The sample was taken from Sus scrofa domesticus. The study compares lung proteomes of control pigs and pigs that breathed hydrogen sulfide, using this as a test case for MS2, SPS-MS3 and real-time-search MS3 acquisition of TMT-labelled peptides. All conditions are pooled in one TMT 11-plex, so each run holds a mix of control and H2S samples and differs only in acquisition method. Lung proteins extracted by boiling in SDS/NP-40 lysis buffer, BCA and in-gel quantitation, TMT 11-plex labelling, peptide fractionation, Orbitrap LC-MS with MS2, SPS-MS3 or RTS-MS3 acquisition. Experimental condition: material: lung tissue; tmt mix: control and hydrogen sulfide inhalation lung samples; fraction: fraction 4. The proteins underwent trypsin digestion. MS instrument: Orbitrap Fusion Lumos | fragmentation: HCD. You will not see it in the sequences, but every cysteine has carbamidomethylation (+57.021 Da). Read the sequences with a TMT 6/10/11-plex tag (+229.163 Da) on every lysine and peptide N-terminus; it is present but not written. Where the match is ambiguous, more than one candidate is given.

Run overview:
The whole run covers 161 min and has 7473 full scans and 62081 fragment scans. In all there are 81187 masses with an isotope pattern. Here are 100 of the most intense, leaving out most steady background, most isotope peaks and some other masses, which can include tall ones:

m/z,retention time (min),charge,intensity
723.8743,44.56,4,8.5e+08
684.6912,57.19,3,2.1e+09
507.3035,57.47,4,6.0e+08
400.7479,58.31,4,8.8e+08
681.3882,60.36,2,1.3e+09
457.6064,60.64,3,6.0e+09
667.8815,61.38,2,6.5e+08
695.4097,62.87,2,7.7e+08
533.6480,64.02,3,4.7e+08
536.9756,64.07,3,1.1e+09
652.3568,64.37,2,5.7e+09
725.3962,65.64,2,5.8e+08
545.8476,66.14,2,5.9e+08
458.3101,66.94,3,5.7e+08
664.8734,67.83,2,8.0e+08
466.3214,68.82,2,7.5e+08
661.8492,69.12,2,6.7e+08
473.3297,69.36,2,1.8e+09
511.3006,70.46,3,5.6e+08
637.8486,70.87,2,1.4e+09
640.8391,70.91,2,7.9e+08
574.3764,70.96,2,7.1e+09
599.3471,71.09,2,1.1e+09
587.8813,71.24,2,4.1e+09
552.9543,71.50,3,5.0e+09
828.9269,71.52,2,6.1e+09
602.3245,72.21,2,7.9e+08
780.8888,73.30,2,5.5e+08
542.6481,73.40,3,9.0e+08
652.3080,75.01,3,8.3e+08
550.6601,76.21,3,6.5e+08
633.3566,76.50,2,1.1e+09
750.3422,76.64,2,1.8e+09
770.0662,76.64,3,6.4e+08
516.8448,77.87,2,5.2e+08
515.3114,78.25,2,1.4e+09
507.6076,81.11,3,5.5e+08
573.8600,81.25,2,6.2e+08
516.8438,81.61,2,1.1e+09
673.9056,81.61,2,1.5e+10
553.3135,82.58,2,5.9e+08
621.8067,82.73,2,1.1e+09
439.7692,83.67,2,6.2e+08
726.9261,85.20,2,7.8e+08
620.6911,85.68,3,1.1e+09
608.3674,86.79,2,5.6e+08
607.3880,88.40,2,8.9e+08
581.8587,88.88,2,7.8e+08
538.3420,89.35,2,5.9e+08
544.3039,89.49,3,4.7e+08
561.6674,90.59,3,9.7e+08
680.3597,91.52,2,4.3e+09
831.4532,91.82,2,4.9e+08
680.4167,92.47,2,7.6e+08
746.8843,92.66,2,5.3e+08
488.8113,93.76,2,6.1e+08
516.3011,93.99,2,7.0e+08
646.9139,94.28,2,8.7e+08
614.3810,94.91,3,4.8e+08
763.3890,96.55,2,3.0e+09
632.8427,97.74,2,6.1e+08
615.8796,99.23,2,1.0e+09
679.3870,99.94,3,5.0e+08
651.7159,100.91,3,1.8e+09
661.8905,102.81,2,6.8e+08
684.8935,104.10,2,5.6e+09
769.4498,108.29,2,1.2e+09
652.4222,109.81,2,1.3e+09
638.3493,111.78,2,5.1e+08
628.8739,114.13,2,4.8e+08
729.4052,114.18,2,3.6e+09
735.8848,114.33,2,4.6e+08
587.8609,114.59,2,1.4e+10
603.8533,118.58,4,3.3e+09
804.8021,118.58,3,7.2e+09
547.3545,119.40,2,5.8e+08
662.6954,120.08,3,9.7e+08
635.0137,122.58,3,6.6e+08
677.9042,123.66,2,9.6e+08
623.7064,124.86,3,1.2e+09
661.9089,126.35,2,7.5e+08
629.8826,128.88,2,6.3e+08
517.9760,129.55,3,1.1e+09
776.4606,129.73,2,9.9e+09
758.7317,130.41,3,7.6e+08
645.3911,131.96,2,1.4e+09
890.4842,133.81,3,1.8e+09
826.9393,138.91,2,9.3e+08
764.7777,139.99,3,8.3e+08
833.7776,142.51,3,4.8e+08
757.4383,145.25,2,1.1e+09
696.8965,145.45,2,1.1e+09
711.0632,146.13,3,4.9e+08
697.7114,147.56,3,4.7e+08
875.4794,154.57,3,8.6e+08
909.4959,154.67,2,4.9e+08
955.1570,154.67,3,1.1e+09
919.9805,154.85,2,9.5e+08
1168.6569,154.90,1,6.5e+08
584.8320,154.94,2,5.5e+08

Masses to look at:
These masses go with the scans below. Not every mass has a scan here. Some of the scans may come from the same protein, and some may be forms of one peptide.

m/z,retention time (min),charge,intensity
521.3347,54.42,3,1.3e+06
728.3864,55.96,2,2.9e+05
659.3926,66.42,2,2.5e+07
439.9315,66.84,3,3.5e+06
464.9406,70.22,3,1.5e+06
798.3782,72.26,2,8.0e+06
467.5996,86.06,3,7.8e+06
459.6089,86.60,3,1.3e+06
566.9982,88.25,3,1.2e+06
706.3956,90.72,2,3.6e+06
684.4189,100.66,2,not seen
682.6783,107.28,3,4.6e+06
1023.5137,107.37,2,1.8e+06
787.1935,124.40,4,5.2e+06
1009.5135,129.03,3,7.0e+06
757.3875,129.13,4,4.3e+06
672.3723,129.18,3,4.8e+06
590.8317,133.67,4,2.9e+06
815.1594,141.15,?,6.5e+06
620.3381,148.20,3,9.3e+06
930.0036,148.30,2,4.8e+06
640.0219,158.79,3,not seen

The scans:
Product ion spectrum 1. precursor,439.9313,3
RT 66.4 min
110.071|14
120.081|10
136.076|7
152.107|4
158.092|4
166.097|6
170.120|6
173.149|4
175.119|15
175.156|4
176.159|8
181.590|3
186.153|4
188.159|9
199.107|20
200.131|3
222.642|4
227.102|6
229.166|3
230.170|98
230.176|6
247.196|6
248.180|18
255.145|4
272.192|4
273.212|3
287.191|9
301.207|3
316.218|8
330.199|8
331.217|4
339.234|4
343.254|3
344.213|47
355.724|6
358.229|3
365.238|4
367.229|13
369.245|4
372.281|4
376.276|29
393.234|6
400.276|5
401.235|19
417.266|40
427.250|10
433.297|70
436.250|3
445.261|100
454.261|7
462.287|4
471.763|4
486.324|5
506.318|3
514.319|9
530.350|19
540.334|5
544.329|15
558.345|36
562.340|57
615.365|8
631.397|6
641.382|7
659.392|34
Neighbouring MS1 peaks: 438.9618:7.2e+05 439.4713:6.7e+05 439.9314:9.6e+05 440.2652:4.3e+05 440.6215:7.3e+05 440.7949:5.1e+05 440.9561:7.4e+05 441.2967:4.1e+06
Best hit: NTLTPEGK
Certainty: very strong
From: Mitochondrial carnitine/acylcarnitine carrier protein (SLC25A20, A0A8D1QS37)
Peak annotations:
376.276,y1
433.297,y2
562.340,y3
330.199,y4^2
344.213,b1
445.261,b2
558.345,b3
659.392,b4
544.329,y3-H2O
427.250,b2-H2O
540.334,b3-H2O
641.382,b4-H2O
316.218,a1
417.266,a2
530.350,a3
631.397,a4
199.107,TP internal
227.102,PE internal
230.170,intact tag

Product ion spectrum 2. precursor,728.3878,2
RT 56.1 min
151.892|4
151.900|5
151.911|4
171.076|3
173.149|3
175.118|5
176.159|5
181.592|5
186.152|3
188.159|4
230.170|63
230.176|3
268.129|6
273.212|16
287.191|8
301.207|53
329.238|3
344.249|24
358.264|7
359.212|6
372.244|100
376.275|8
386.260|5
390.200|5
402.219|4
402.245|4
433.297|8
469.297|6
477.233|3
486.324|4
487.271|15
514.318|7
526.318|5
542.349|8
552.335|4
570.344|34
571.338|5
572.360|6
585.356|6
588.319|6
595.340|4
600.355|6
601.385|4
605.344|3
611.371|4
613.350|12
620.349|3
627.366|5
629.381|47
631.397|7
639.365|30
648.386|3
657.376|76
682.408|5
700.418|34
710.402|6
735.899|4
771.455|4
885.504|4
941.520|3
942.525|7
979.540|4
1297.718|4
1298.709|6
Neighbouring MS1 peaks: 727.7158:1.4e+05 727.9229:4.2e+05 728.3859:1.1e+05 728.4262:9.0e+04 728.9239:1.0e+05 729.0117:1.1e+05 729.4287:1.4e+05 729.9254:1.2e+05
Best hit: CSPAYSQGK
Certainty: strong
From: Sushi domain-containing protein (A0A8D1Z724)
Peak annotations:
376.275,y1
433.297,y2
648.386,y4
979.540,y7
390.200,b1
477.233,b2
358.264,y1-H2O
230.170,intact tag

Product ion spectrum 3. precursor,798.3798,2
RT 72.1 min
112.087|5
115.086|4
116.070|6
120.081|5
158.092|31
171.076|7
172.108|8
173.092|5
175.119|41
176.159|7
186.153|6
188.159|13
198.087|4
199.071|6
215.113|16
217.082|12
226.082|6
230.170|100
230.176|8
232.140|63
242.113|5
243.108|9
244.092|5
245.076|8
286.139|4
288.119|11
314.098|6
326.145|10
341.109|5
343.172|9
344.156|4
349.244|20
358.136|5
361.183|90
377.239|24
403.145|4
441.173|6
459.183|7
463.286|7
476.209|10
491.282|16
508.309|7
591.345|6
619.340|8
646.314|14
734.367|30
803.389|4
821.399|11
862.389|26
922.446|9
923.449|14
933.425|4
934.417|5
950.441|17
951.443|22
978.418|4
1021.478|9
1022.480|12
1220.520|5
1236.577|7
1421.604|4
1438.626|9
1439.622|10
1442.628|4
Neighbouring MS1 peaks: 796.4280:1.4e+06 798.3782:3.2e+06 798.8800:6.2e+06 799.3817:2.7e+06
Best hit: FNQDSEAVDEGR
Certainty: very strong
From: Arginyl-tRNA--protein transferase 1 (A0A481CDZ2)
Peak annotations:
175.119,y1
232.140,y2
361.183,y3
476.209,y4
646.314,y6
862.389,y8
377.239,b1
491.282,b2
619.340,b3
734.367,b4
821.399,b5
950.441,b6
1021.478,b7
158.092,y1-NH3
215.113,y2-NH3
343.172,y3-H2O
344.156,y3-NH3
459.183,y4-NH3
803.389,b5-H2O
349.244,a1
463.286,a2
591.345,a3
922.446,a6
199.071,SE-H2O internal
217.082,SE internal
243.108,NQ internal
244.092,QD internal
245.076,DE internal
286.139,AVD internal
288.119,SEA internal
358.136,NQD internal
403.145,DSEA internal
112.087,Imm-R-NH3
120.081,Imm-F
230.170,intact tag

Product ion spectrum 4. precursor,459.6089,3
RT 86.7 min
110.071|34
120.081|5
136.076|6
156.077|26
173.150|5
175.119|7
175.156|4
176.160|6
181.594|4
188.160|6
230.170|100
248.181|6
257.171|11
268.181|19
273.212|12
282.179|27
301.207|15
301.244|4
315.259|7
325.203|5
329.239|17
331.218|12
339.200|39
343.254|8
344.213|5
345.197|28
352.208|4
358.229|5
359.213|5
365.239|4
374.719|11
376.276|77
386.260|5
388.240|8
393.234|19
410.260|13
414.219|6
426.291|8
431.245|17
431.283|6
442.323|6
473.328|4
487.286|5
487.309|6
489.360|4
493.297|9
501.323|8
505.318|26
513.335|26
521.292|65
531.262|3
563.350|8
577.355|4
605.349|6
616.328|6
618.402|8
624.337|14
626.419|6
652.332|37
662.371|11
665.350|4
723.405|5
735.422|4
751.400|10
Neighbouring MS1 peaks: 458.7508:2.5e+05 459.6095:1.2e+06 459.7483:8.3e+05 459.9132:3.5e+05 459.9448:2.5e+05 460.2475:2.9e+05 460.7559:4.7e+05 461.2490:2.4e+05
Best hit: YQMVIHK
Certainty: strong
From: Arginyl-tRNA--protein transferase 1 (A0A481CDZ2)
Peak annotations:
376.276,y1
513.335,y2
257.171,y2^2
626.419,y3
393.234,b1
521.292,b2
652.332,b3
751.400,b4
365.239,a1
493.297,a2
624.337,a3
723.405,a4
110.071,Imm-H
136.076,Imm-Y
230.170,intact tag

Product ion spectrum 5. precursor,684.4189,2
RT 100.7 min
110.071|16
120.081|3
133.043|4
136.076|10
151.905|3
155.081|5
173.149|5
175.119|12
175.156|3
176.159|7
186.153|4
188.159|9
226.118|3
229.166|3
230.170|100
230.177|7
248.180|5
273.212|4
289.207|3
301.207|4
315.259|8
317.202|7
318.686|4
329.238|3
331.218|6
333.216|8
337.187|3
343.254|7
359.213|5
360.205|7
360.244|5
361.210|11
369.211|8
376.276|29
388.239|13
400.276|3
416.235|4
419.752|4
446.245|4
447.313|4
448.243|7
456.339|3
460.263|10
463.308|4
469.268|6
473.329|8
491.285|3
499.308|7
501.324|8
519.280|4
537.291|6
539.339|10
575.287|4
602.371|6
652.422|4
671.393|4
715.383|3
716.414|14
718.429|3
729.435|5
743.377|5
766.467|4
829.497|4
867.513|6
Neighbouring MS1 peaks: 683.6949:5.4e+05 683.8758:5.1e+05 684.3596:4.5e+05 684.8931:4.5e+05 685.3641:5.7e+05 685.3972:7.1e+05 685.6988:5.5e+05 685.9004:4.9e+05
Best hit: SALTNIYK
Certainty: very strong
From: Vacuolar protein sorting 13 homolog D (VPS13D, A0A8D0V9W6)
Peak annotations:
376.276,y1
539.339,y2
652.422,y3
766.467,y4
867.513,y5
317.202,b1
388.239,b2
501.324,b3
602.371,b4
716.414,b5
829.497,b6
289.207,a1
360.244,a2
473.329,a3
136.076,Imm-Y
230.170,intact tag

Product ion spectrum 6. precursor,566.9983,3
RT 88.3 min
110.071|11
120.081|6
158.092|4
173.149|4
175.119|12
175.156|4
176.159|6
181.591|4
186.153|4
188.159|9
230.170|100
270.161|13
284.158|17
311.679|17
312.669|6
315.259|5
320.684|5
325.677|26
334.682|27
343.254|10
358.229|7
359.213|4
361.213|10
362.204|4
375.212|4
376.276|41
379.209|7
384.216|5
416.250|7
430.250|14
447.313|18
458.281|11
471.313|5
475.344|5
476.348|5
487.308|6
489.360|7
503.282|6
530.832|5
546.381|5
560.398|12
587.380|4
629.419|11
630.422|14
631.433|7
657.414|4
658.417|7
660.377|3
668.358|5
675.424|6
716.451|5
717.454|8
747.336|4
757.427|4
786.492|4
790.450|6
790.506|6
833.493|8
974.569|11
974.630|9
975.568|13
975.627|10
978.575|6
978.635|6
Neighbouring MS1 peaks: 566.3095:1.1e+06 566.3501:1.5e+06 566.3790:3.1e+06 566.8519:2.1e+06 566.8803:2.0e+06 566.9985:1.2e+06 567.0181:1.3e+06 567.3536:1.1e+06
Best hit: EAHTVVSDALAK
Certainty: very strong
From: FHF complex subunit HOOK-interacting protein C-terminal domain-containing protein (A0A8D1P1D4)
Peak annotations:
376.276,y1
447.313,y2
560.398,y3
631.433,y4
833.493,y6
359.213,b1
430.250,b2
284.158,b3^2
668.358,b4
334.682,b4^2
384.216,b5^2
325.677,b4-H2O^2
375.212,b5-H2O^2
110.071,Imm-H
230.170,intact tag

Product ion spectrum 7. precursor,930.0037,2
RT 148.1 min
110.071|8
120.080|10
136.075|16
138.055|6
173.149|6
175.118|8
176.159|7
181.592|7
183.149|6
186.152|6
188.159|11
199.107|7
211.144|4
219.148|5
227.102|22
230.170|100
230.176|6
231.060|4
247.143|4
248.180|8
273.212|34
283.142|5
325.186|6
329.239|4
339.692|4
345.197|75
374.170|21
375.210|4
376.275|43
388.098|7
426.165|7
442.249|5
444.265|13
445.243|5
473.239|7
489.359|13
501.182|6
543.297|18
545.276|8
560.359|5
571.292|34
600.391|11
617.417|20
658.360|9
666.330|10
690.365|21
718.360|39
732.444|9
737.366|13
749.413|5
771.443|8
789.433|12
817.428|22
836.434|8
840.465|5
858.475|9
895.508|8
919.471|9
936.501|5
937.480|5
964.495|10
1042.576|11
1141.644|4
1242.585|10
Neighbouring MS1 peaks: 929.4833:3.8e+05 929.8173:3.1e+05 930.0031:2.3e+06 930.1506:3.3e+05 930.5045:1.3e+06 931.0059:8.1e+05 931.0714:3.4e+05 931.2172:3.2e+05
Best hit: DPEFVFYDQLK
Certainty: very strong
From: BOS complex subunit NCLN (NCLN, A0A8D1DXG4)
Peak annotations:
376.275,y1
489.359,y2
617.417,y3
732.444,y4
895.508,y5
1042.576,y6
1141.644,y7
345.197,b1
442.249,b2
571.292,b3
718.360,b4
817.428,b5
964.495,b6
1242.585,b8
600.391,y3-NH3
543.297,a3
690.365,a4
789.433,a5
936.501,a6
199.107,PE-CO internal
219.148,FV-CO internal
227.102,PE internal
247.143,FV internal
374.170,PEF internal
426.165,FYD internal
473.239,PEFV internal
120.080,Imm-F
136.075,Imm-Y
230.170,intact tag

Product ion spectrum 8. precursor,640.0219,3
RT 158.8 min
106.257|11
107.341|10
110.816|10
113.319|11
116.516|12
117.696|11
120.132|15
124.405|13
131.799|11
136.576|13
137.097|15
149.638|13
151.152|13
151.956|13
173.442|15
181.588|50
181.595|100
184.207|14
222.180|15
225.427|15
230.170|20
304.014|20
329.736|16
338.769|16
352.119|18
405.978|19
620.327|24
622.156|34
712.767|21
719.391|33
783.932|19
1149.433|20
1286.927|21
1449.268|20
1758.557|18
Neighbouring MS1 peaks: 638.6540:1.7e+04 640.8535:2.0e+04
Best hit: no reliable match

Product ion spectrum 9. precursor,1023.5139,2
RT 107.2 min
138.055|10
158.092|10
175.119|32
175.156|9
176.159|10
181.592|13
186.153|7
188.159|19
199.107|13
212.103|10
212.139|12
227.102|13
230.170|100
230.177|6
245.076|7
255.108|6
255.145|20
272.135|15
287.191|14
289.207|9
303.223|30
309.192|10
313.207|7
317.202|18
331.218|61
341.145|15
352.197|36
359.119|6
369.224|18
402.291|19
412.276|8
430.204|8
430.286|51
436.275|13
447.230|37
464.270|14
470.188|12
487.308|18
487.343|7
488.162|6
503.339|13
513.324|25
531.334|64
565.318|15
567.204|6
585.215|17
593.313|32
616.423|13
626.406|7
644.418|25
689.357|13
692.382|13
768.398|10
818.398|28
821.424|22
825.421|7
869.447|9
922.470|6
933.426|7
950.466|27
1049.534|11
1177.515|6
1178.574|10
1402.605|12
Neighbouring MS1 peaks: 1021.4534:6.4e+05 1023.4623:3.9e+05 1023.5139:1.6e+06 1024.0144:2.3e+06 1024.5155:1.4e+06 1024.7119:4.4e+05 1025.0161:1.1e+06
Best hit: TVTLPENEDELEGTNR
Certainty: very strong
From: DNA-directed RNA polymerase subunit beta (POLR2B, A0A0B8RVL1)
Peak annotations:
175.119,y1
447.230,y4
689.357,y6
818.398,y7
933.426,y8
1402.605,y12
331.218,b1
430.286,b2
531.334,b3
644.418,b4
158.092,y1-NH3
272.135,y2-NH3
430.204,y4-NH3
412.276,b2-H2O
513.324,b3-H2O
626.406,b4-H2O
303.223,a1
402.291,a2
503.339,a3
616.423,a4
199.107,PE-CO internal
227.102,PE internal
245.076,ED internal
341.145,PEN internal
359.119,NED internal
470.188,PENE internal
488.162,ENED internal
585.215,PENED internal
230.170,intact tag
Likely interfering peptide: SFEVEEVETPNSTPPR/2 at m/z 1024.01, with y3 369.224, b2 464.270, b3 593.313, b4 692.382, y7 768.398, b5 821.424, y8 869.447, b6 950.466, b7 1049.534, b8 1178.574

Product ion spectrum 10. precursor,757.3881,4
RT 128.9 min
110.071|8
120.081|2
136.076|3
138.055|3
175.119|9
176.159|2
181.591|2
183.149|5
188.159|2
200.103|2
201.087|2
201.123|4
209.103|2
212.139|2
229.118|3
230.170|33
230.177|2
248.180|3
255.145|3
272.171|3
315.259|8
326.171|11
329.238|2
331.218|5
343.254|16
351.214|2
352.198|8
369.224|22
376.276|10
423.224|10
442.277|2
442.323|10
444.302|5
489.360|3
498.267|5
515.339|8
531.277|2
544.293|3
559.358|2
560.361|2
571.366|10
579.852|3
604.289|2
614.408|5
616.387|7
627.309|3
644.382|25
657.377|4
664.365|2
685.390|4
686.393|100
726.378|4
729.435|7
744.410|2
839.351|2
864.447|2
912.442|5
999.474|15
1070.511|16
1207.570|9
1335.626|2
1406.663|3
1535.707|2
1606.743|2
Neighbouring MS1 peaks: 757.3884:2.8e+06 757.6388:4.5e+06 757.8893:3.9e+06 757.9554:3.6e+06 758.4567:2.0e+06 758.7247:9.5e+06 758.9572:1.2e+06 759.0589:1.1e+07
Best hit: IVEDAPPIDLQAEAQHASGEVEEPPR
Certainty: very strong
From: DNA-directed RNA polymerase subunit beta (POLR2B, A0A0B8RVL1)
Peak annotations:
175.119,y1
272.171,y2
369.224,y3
498.267,y4
627.309,y5
726.378,y6
912.442,y8
999.474,y9
1070.511,y10
1207.570,y11
604.289,y11^2
1335.626,y12
1406.663,y13
1535.707,y14
1606.743,y15
343.254,b1
442.323,b2
571.366,b3
686.393,b4
255.145,y2-NH3
351.214,y3-H2O
352.198,y3-NH3
315.259,a1
200.103,QA internal
201.087,AE internal
201.123,VE-CO internal
209.103,HA internal
229.118,VE internal
326.171,PID internal
423.224,PPID internal
664.365,PPIDLQ internal
110.071,Imm-H
230.170,intact tag

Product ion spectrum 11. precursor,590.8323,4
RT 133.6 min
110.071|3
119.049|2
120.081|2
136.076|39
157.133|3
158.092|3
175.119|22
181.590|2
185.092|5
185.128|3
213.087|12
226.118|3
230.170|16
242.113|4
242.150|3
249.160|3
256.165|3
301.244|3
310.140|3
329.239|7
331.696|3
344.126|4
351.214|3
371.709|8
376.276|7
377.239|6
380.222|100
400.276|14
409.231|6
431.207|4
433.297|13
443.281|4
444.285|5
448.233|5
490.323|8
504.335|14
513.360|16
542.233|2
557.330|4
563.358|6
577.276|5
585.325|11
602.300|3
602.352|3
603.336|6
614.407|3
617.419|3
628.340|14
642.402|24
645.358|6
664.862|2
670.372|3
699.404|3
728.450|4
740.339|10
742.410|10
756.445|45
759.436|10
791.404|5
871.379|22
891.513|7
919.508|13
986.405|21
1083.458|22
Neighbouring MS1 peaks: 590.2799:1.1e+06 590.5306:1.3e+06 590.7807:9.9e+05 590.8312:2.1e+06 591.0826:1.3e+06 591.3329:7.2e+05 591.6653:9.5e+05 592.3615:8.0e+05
Best hit: VALENYLAALQADPPRPHR
Certainty: very strong
From: Amyloid beta precursor like protein 2 (A0A8D0UNL3)
Peak annotations:
175.119,y1
409.231,y3
331.696,y5^2
759.436,y6
380.222,y6^2
664.862,y12^2
329.239,b1
400.276,b2
513.360,b3
642.402,b4
756.445,b5
919.508,b6
158.092,y1-NH3
645.358,y5-NH3
742.410,y6-NH3
371.709,y6-NH3^2
301.244,a1
614.407,a4
728.450,a5
891.513,a6
157.133,AL-CO internal
185.092,DP-CO internal
185.128,AL internal
213.087,DP internal
242.150,LQ internal
256.165,LAA internal
310.140,DPP internal
351.214,PPR internal
585.325,PPRPH internal
110.071,Imm-H
136.076,Imm-Y
230.170,intact tag

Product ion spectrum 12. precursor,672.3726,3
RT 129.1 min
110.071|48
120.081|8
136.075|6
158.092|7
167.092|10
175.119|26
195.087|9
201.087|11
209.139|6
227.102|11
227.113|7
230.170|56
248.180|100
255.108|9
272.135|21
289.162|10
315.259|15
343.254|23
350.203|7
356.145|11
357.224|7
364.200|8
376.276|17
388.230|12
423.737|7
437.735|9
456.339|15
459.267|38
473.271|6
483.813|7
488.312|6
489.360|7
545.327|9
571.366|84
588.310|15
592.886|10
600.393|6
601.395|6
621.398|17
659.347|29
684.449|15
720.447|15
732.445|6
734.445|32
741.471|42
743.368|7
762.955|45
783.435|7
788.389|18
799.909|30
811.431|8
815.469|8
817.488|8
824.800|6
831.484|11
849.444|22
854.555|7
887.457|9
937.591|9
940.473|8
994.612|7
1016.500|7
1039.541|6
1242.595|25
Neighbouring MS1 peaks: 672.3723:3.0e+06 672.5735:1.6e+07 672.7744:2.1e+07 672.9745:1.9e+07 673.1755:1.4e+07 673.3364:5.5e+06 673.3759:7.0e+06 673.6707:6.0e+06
Relative to scan 7, the neutral mass is about 156.10 Da heavier. The peaks in common include that scan's y1, y2 and y4.
Best hit: RDPEFVFYDQLK
Certainty: strong
From: BOS complex subunit NCLN (NCLN, A0A8D1DXG4)
Peak annotations:
376.276,y1
489.360,y2
732.445,y4
364.200,b4^2
437.735,b5^2
600.393,y3-NH3
120.081,Imm-F
136.075,Imm-Y
230.170,intact tag

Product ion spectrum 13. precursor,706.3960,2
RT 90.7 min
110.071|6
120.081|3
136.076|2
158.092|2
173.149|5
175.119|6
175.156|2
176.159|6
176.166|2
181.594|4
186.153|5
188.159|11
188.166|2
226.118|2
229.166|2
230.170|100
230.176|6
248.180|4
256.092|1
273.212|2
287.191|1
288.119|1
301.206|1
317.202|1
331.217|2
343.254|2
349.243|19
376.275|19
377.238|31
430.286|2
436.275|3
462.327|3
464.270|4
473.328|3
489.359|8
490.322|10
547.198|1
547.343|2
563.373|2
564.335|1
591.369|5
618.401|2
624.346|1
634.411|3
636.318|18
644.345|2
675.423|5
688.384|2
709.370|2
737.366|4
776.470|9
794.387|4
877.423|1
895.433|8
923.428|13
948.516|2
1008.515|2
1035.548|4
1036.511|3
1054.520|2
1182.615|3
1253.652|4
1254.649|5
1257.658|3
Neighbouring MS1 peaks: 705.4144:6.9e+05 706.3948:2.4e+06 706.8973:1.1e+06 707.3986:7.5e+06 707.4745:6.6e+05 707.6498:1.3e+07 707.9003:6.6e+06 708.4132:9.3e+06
Best hit: FSSQDELK
Certainty: moderate
From: Thioredoxin domain containing 8 (TXNDC8, A0A4X1V9A1), if the peptide is right
Peak annotations:
376.275,y1
489.359,y2
618.401,y3
948.516,y6
1035.548,y7
377.238,b1
464.270,b2
794.387,b5
923.428,b6
1036.511,b7
349.243,a1
436.275,a2
895.433,a6
1008.515,a7
120.081,Imm-F
230.170,intact tag

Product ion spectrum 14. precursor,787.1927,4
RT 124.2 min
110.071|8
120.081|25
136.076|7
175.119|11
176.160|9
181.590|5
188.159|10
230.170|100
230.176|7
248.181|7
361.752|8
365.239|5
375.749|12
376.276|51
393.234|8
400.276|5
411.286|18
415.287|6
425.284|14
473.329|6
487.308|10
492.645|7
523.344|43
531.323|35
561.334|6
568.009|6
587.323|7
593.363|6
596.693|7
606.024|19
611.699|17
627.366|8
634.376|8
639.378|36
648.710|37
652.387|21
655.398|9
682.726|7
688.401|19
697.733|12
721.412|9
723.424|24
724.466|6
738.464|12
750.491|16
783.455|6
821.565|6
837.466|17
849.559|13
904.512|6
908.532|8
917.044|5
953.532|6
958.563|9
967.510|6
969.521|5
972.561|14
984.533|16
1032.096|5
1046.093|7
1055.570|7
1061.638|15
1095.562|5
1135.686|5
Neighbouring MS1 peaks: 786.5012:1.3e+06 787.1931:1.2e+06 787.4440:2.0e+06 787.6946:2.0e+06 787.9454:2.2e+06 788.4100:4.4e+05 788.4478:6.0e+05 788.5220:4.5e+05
Best hit: YKVPDGKPENQFAFNAEFK
Certainty: very strong
From: inorganic diphosphatase (PPA1, A0A8D1HDG6)
Peak annotations:
376.276,y1
523.344,y2
652.387,y3
723.424,y4
837.466,y5
984.533,y6
1055.570,y7
393.234,b1
750.491,b2
375.749,b2^2
849.559,b3
425.284,b3^2
1061.638,b5
531.323,b5^2
738.464,b7^2
492.645,b7^3
568.009,b9^3
908.532,b10^2
606.024,b10^3
972.561,b11^2
648.710,b11^3
1046.093,b12^2
697.733,b12^3
721.412,b13^3
634.376,y3-H2O
967.510,y6-NH3
365.239,a1
821.565,a3
415.287,GK internal
627.366,PDGK internal
120.081,Imm-F
136.076,Imm-Y
230.170,intact tag

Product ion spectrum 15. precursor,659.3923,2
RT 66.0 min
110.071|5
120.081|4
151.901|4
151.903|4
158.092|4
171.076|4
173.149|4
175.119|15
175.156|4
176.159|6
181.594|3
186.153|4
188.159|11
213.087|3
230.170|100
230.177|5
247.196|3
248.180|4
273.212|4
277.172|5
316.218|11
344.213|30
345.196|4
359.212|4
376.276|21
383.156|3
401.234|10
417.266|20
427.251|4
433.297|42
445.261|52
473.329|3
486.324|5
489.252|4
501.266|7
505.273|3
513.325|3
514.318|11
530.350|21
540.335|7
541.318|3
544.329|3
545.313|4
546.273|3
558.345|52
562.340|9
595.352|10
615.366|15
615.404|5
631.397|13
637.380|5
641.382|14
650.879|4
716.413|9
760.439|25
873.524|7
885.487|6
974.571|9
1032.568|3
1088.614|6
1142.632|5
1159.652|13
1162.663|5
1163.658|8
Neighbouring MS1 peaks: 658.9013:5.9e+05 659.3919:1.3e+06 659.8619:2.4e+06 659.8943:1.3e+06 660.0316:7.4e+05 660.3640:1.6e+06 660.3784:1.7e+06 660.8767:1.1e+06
Same neutral mass as scan 1, at another charge and at about the same time. Recurring here: that scan's b1, b2, b3, y1, y2 and y3.
Best hit: NTLTPEGK
Certainty: very strong
From: Mitochondrial carnitine/acylcarnitine carrier protein (SLC25A20, A0A8D1QS37)
Peak annotations:
376.276,y1
433.297,y2
562.340,y3
760.439,y5
873.524,y6
974.571,y7
344.213,b1
445.261,b2
558.345,b3
885.487,b6
544.329,y3-H2O
545.313,y3-NH3
427.251,b2-H2O
540.335,b3-H2O
541.318,b3-NH3
641.382,b4-H2O
316.218,a1
417.266,a2
530.350,a3
650.879,precursor-NH3^2
230.170,intact tag

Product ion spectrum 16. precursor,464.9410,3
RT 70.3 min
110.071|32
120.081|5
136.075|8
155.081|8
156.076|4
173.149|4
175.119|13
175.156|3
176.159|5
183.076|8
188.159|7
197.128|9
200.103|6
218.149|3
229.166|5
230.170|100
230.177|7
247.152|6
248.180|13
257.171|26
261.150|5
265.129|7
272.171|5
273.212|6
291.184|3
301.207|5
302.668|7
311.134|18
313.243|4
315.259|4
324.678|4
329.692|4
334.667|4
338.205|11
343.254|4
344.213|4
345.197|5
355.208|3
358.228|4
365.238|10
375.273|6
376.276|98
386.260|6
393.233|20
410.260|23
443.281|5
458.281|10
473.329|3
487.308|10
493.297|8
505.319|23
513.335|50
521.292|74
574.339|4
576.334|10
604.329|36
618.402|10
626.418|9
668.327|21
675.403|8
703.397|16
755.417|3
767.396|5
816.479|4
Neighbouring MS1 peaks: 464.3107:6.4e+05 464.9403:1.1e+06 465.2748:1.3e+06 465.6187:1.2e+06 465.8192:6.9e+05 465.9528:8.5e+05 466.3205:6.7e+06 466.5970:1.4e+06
Against scan 4, the neutral mass is about 16.00 Da heavier. The peaks in common include scan 4's b1, b2, y1, y2, y2^2 and y3. Moved by the same mass: that scan's b3 to 668.327, b4 to 767.396.
Best hit: YQM(ox)VIHK
Certainty: very strong
From: Arginyl-tRNA--protein transferase 1 (A0A481CDZ2)
Peak annotations:
376.276,y1
513.335,y2
257.171,y2^2
626.418,y3
393.233,b1
521.292,b2
668.327,b3
767.396,b4
604.329,b3-CH4SO
703.397,b4-CH4SO
816.479,b5-CH4SO
365.238,a1
493.297,a2
110.071,Imm-H
136.075,Imm-Y
230.170,intact tag

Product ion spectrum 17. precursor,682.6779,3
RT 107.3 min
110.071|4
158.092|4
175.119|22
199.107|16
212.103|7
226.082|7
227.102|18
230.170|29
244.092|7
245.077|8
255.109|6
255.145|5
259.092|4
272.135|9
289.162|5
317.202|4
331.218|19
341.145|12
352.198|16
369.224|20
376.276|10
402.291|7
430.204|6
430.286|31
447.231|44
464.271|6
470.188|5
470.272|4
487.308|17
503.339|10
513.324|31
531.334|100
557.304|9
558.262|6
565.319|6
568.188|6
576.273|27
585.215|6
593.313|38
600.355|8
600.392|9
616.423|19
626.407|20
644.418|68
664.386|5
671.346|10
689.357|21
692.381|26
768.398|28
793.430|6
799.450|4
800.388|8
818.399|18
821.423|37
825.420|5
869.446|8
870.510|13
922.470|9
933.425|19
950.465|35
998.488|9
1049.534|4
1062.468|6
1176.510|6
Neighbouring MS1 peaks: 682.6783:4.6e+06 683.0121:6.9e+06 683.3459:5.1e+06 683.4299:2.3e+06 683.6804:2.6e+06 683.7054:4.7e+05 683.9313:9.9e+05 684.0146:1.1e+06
Same neutral mass as scan 9, in a different charge state and at about the same time. Shared peaks include that scan's b2, b3, b4, y1, y4, y6, y7 and y8.
Best hit: TVTLPENEDELEGTNR
Certainty: very strong
From: DNA-directed RNA polymerase subunit beta (POLR2B, A0A0B8RVL1)
Peak annotations:
175.119,y1
289.162,y2
447.231,y4
576.273,y5
689.357,y6
818.399,y7
933.425,y8
1062.468,y9
1176.510,y10
331.218,b1
430.286,b2
531.334,b3
644.418,b4
870.510,b6
158.092,y1-NH3
272.135,y2-NH3
430.204,y4-NH3
558.262,y5-H2O
671.346,y6-H2O
800.388,y7-H2O
513.324,b3-H2O
626.407,b4-H2O
402.291,a2
503.339,a3
616.423,a4
199.107,PE-CO internal
226.082,EN-H2O internal
227.102,PE internal
244.092,EN internal
245.077,ED internal
341.145,PEN internal
470.188,PENE internal
585.215,PENED internal
230.170,intact tag
Likely interfering peptide: SFEVEEVETPNSTPPR/3 at m/z 683.01, with y3 369.224, b2 464.271, y4 470.272, y5 557.304, b3 593.313, b4 692.381, y7 768.398, b5 821.423, y8 869.446, b6 950.465, y9 998.488, b7 1049.534

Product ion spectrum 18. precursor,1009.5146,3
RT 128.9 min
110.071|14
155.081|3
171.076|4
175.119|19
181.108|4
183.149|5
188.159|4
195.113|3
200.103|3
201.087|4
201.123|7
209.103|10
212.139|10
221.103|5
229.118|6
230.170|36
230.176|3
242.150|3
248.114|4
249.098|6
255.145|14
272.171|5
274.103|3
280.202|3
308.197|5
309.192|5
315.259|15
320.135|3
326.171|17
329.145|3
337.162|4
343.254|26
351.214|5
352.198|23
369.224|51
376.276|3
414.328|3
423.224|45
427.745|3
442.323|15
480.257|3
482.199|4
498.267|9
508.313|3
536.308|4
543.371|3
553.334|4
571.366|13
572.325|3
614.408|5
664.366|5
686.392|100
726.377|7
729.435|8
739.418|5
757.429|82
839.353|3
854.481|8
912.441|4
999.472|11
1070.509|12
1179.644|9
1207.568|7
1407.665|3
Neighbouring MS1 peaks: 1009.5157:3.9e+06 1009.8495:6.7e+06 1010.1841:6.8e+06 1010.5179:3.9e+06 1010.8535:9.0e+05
The same neutral mass as scan 10, at another charge and at about the same time. The peaks in common include that scan's y2, y3, y4, y6, y8, y9, y10 and y11.
Best hit: IVEDAPPIDLQAEAQHASGEVEEPPR
Certainty: very strong
From: DNA-directed RNA polymerase subunit beta (POLR2B, A0A0B8RVL1)
Peak annotations:
175.119,y1
272.171,y2
369.224,y3
498.267,y4
726.377,y6
912.441,y8
999.472,y9
1070.509,y10
1207.568,y11
343.254,b1
442.323,b2
571.366,b3
686.392,b4
757.429,b5
854.481,b6
1179.644,b9
255.145,y2-NH3
351.214,y3-H2O
352.198,y3-NH3
480.257,y4-H2O
739.418,b5-H2O
315.259,a1
414.328,a2
543.371,a3
729.435,a5
181.108,HA-CO internal
195.113,PP internal
200.103,QA internal
201.087,AE internal
201.123,VE-CO internal
209.103,HA internal
229.118,VE internal
242.150,LQ internal
274.103,SGE internal
308.197,PPI internal
326.171,PID internal
329.145,QAE internal
337.162,AQH internal
423.224,PPID internal
536.308,PPIDL internal
664.366,PPIDLQ internal
110.071,Imm-H
230.170,intact tag

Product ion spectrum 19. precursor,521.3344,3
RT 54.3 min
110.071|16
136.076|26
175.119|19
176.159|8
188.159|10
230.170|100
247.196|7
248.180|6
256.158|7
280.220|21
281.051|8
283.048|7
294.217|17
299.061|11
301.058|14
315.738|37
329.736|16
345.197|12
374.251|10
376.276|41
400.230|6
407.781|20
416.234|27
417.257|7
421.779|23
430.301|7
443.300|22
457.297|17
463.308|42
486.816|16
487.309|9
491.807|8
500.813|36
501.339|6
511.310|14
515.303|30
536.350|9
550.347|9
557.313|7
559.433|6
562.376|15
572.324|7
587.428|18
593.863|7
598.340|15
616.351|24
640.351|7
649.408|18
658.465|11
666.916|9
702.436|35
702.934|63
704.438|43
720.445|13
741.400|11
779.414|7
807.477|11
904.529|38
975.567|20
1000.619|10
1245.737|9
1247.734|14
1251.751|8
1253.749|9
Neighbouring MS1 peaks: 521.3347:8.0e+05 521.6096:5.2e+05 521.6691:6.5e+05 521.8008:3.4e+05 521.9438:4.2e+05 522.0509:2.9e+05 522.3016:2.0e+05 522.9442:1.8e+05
Best hit: KAPSASVSK
Certainty: very strong
From: Histone H1t (H1-6, P06348)
Peak annotations:
376.276,y1
463.308,y2
562.376,y3
649.408,y4
720.445,y5
807.477,y6
904.529,y7
975.567,y8
587.428,b1
294.217,b1^2
658.465,b2
329.736,b2^2
421.779,b4^2
457.297,b5^2
1000.619,b6
500.813,b6^2
550.347,b7^2
593.863,b8^2
702.436,y5-H2O
491.807,b6-H2O^2
559.433,a1
230.170,intact tag

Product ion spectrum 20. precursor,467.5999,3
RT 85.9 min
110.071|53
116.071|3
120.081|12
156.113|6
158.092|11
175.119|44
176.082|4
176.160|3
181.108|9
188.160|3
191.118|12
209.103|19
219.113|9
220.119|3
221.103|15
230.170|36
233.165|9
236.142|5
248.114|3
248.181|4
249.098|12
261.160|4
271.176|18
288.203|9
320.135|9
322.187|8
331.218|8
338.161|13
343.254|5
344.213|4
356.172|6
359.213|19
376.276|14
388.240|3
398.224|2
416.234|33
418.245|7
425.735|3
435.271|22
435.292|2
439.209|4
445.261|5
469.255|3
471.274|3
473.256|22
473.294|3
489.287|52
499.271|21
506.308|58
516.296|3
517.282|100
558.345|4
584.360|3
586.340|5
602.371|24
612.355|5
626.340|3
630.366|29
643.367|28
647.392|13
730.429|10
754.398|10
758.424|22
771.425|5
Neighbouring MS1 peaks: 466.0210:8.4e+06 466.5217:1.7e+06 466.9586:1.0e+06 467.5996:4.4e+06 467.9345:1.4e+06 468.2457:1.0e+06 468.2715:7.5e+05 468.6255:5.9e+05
Best hit: EGTLQHAFLR
Certainty: very strong
From: BOS complex subunit NCLN (NCLN, A0A8D1DXG4)
Peak annotations:
175.119,y1
288.203,y2
435.271,y3
506.308,y4
643.367,y5
322.187,y5^2
771.425,y6
359.213,b1
416.234,b2
517.282,b3
630.366,b4
758.424,b5
158.092,y1-NH3
271.176,y2-NH3
418.245,y3-NH3
626.340,y5-NH3
754.398,y6-NH3
398.224,b2-H2O
499.271,b3-H2O
612.355,b4-H2O
331.218,a1
388.240,a2
489.287,a3
602.371,a4
730.429,a5
181.108,HA-CO internal
191.118,AF-CO internal
209.103,HA internal
219.113,AF internal
233.165,FL-CO internal
261.160,FL internal
356.172,HAF internal
469.255,HAFL internal
110.071,Imm-H
120.081,Imm-F
230.170,intact tag

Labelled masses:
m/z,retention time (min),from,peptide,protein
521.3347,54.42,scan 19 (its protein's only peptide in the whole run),KAPSASVSK,H1-6 (rests on one peptide)
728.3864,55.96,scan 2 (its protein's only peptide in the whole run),CSPAYSQGK,Sushi domain-containing protein (A0A8D1Z724) (rests on one peptide)
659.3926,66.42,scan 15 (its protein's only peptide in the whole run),NTLTPEGK,SLC25A20 (rests on one peptide)
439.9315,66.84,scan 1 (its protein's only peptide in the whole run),NTLTPEGK,SLC25A20 (rests on one peptide)
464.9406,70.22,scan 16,YQM(ox)VIHK,Arginyl-tRNA--protein transferase 1 (A0A481CDZ2)
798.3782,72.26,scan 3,FNQDSEAVDEGR,Arginyl-tRNA--protein transferase 1 (A0A481CDZ2)
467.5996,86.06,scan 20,EGTLQHAFLR,NCLN
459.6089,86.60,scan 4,YQMVIHK,Arginyl-tRNA--protein transferase 1 (A0A481CDZ2)
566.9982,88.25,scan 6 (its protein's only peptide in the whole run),EAHTVVSDALAK,FHF complex subunit HOOK-interacting protein C-terminal domain-containing protein (A0A8D1P1D4) (rests on one peptide)
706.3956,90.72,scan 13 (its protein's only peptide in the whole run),FSSQDELK (uncertain),"TXNDC8, if the peptide is right (rests on one peptide)"
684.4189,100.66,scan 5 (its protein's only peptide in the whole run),SALTNIYK,VPS13D (rests on one peptide)
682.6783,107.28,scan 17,TVTLPENEDELEGTNR,POLR2B
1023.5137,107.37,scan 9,TVTLPENEDELEGTNR,POLR2B
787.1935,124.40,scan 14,YKVPDGKPENQFAFNAEFK,PPA1
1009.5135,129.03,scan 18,IVEDAPPIDLQAEAQHASGEVEEPPR,POLR2B
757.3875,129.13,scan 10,IVEDAPPIDLQAEAQHASGEVEEPPR,POLR2B
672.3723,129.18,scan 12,RDPEFVFYDQLK,NCLN
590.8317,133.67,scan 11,VALENYLAALQADPPRPHR,Amyloid beta precursor like protein 2 (A0A8D0UNL3)
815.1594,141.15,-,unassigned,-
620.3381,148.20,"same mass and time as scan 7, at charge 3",DPEFVFYDQLK,NCLN
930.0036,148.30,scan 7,DPEFVFYDQLK,NCLN
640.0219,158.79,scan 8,unassigned,-

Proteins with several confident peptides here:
- Scans 3, 4 and 16: 2 peptides of Arginyl-tRNA--protein transferase 1 (A0A481CDZ2). These scans cover residues 301-307 and 456-467 of its 521 residues.
- Scans 7, 12 and 20: 3 peptides of BOS complex subunit NCLN (NCLN, A0A8D1DXG4). These scans cover residues 330-339 and 499-510 of its 707 residues.
- Scans 9, 10, 17 and 18: 2 peptides of DNA-directed RNA polymerase subunit beta (POLR2B, A0A0B8RVL1). These scans cover residues 58-83 and 870-885 of its 1174 residues.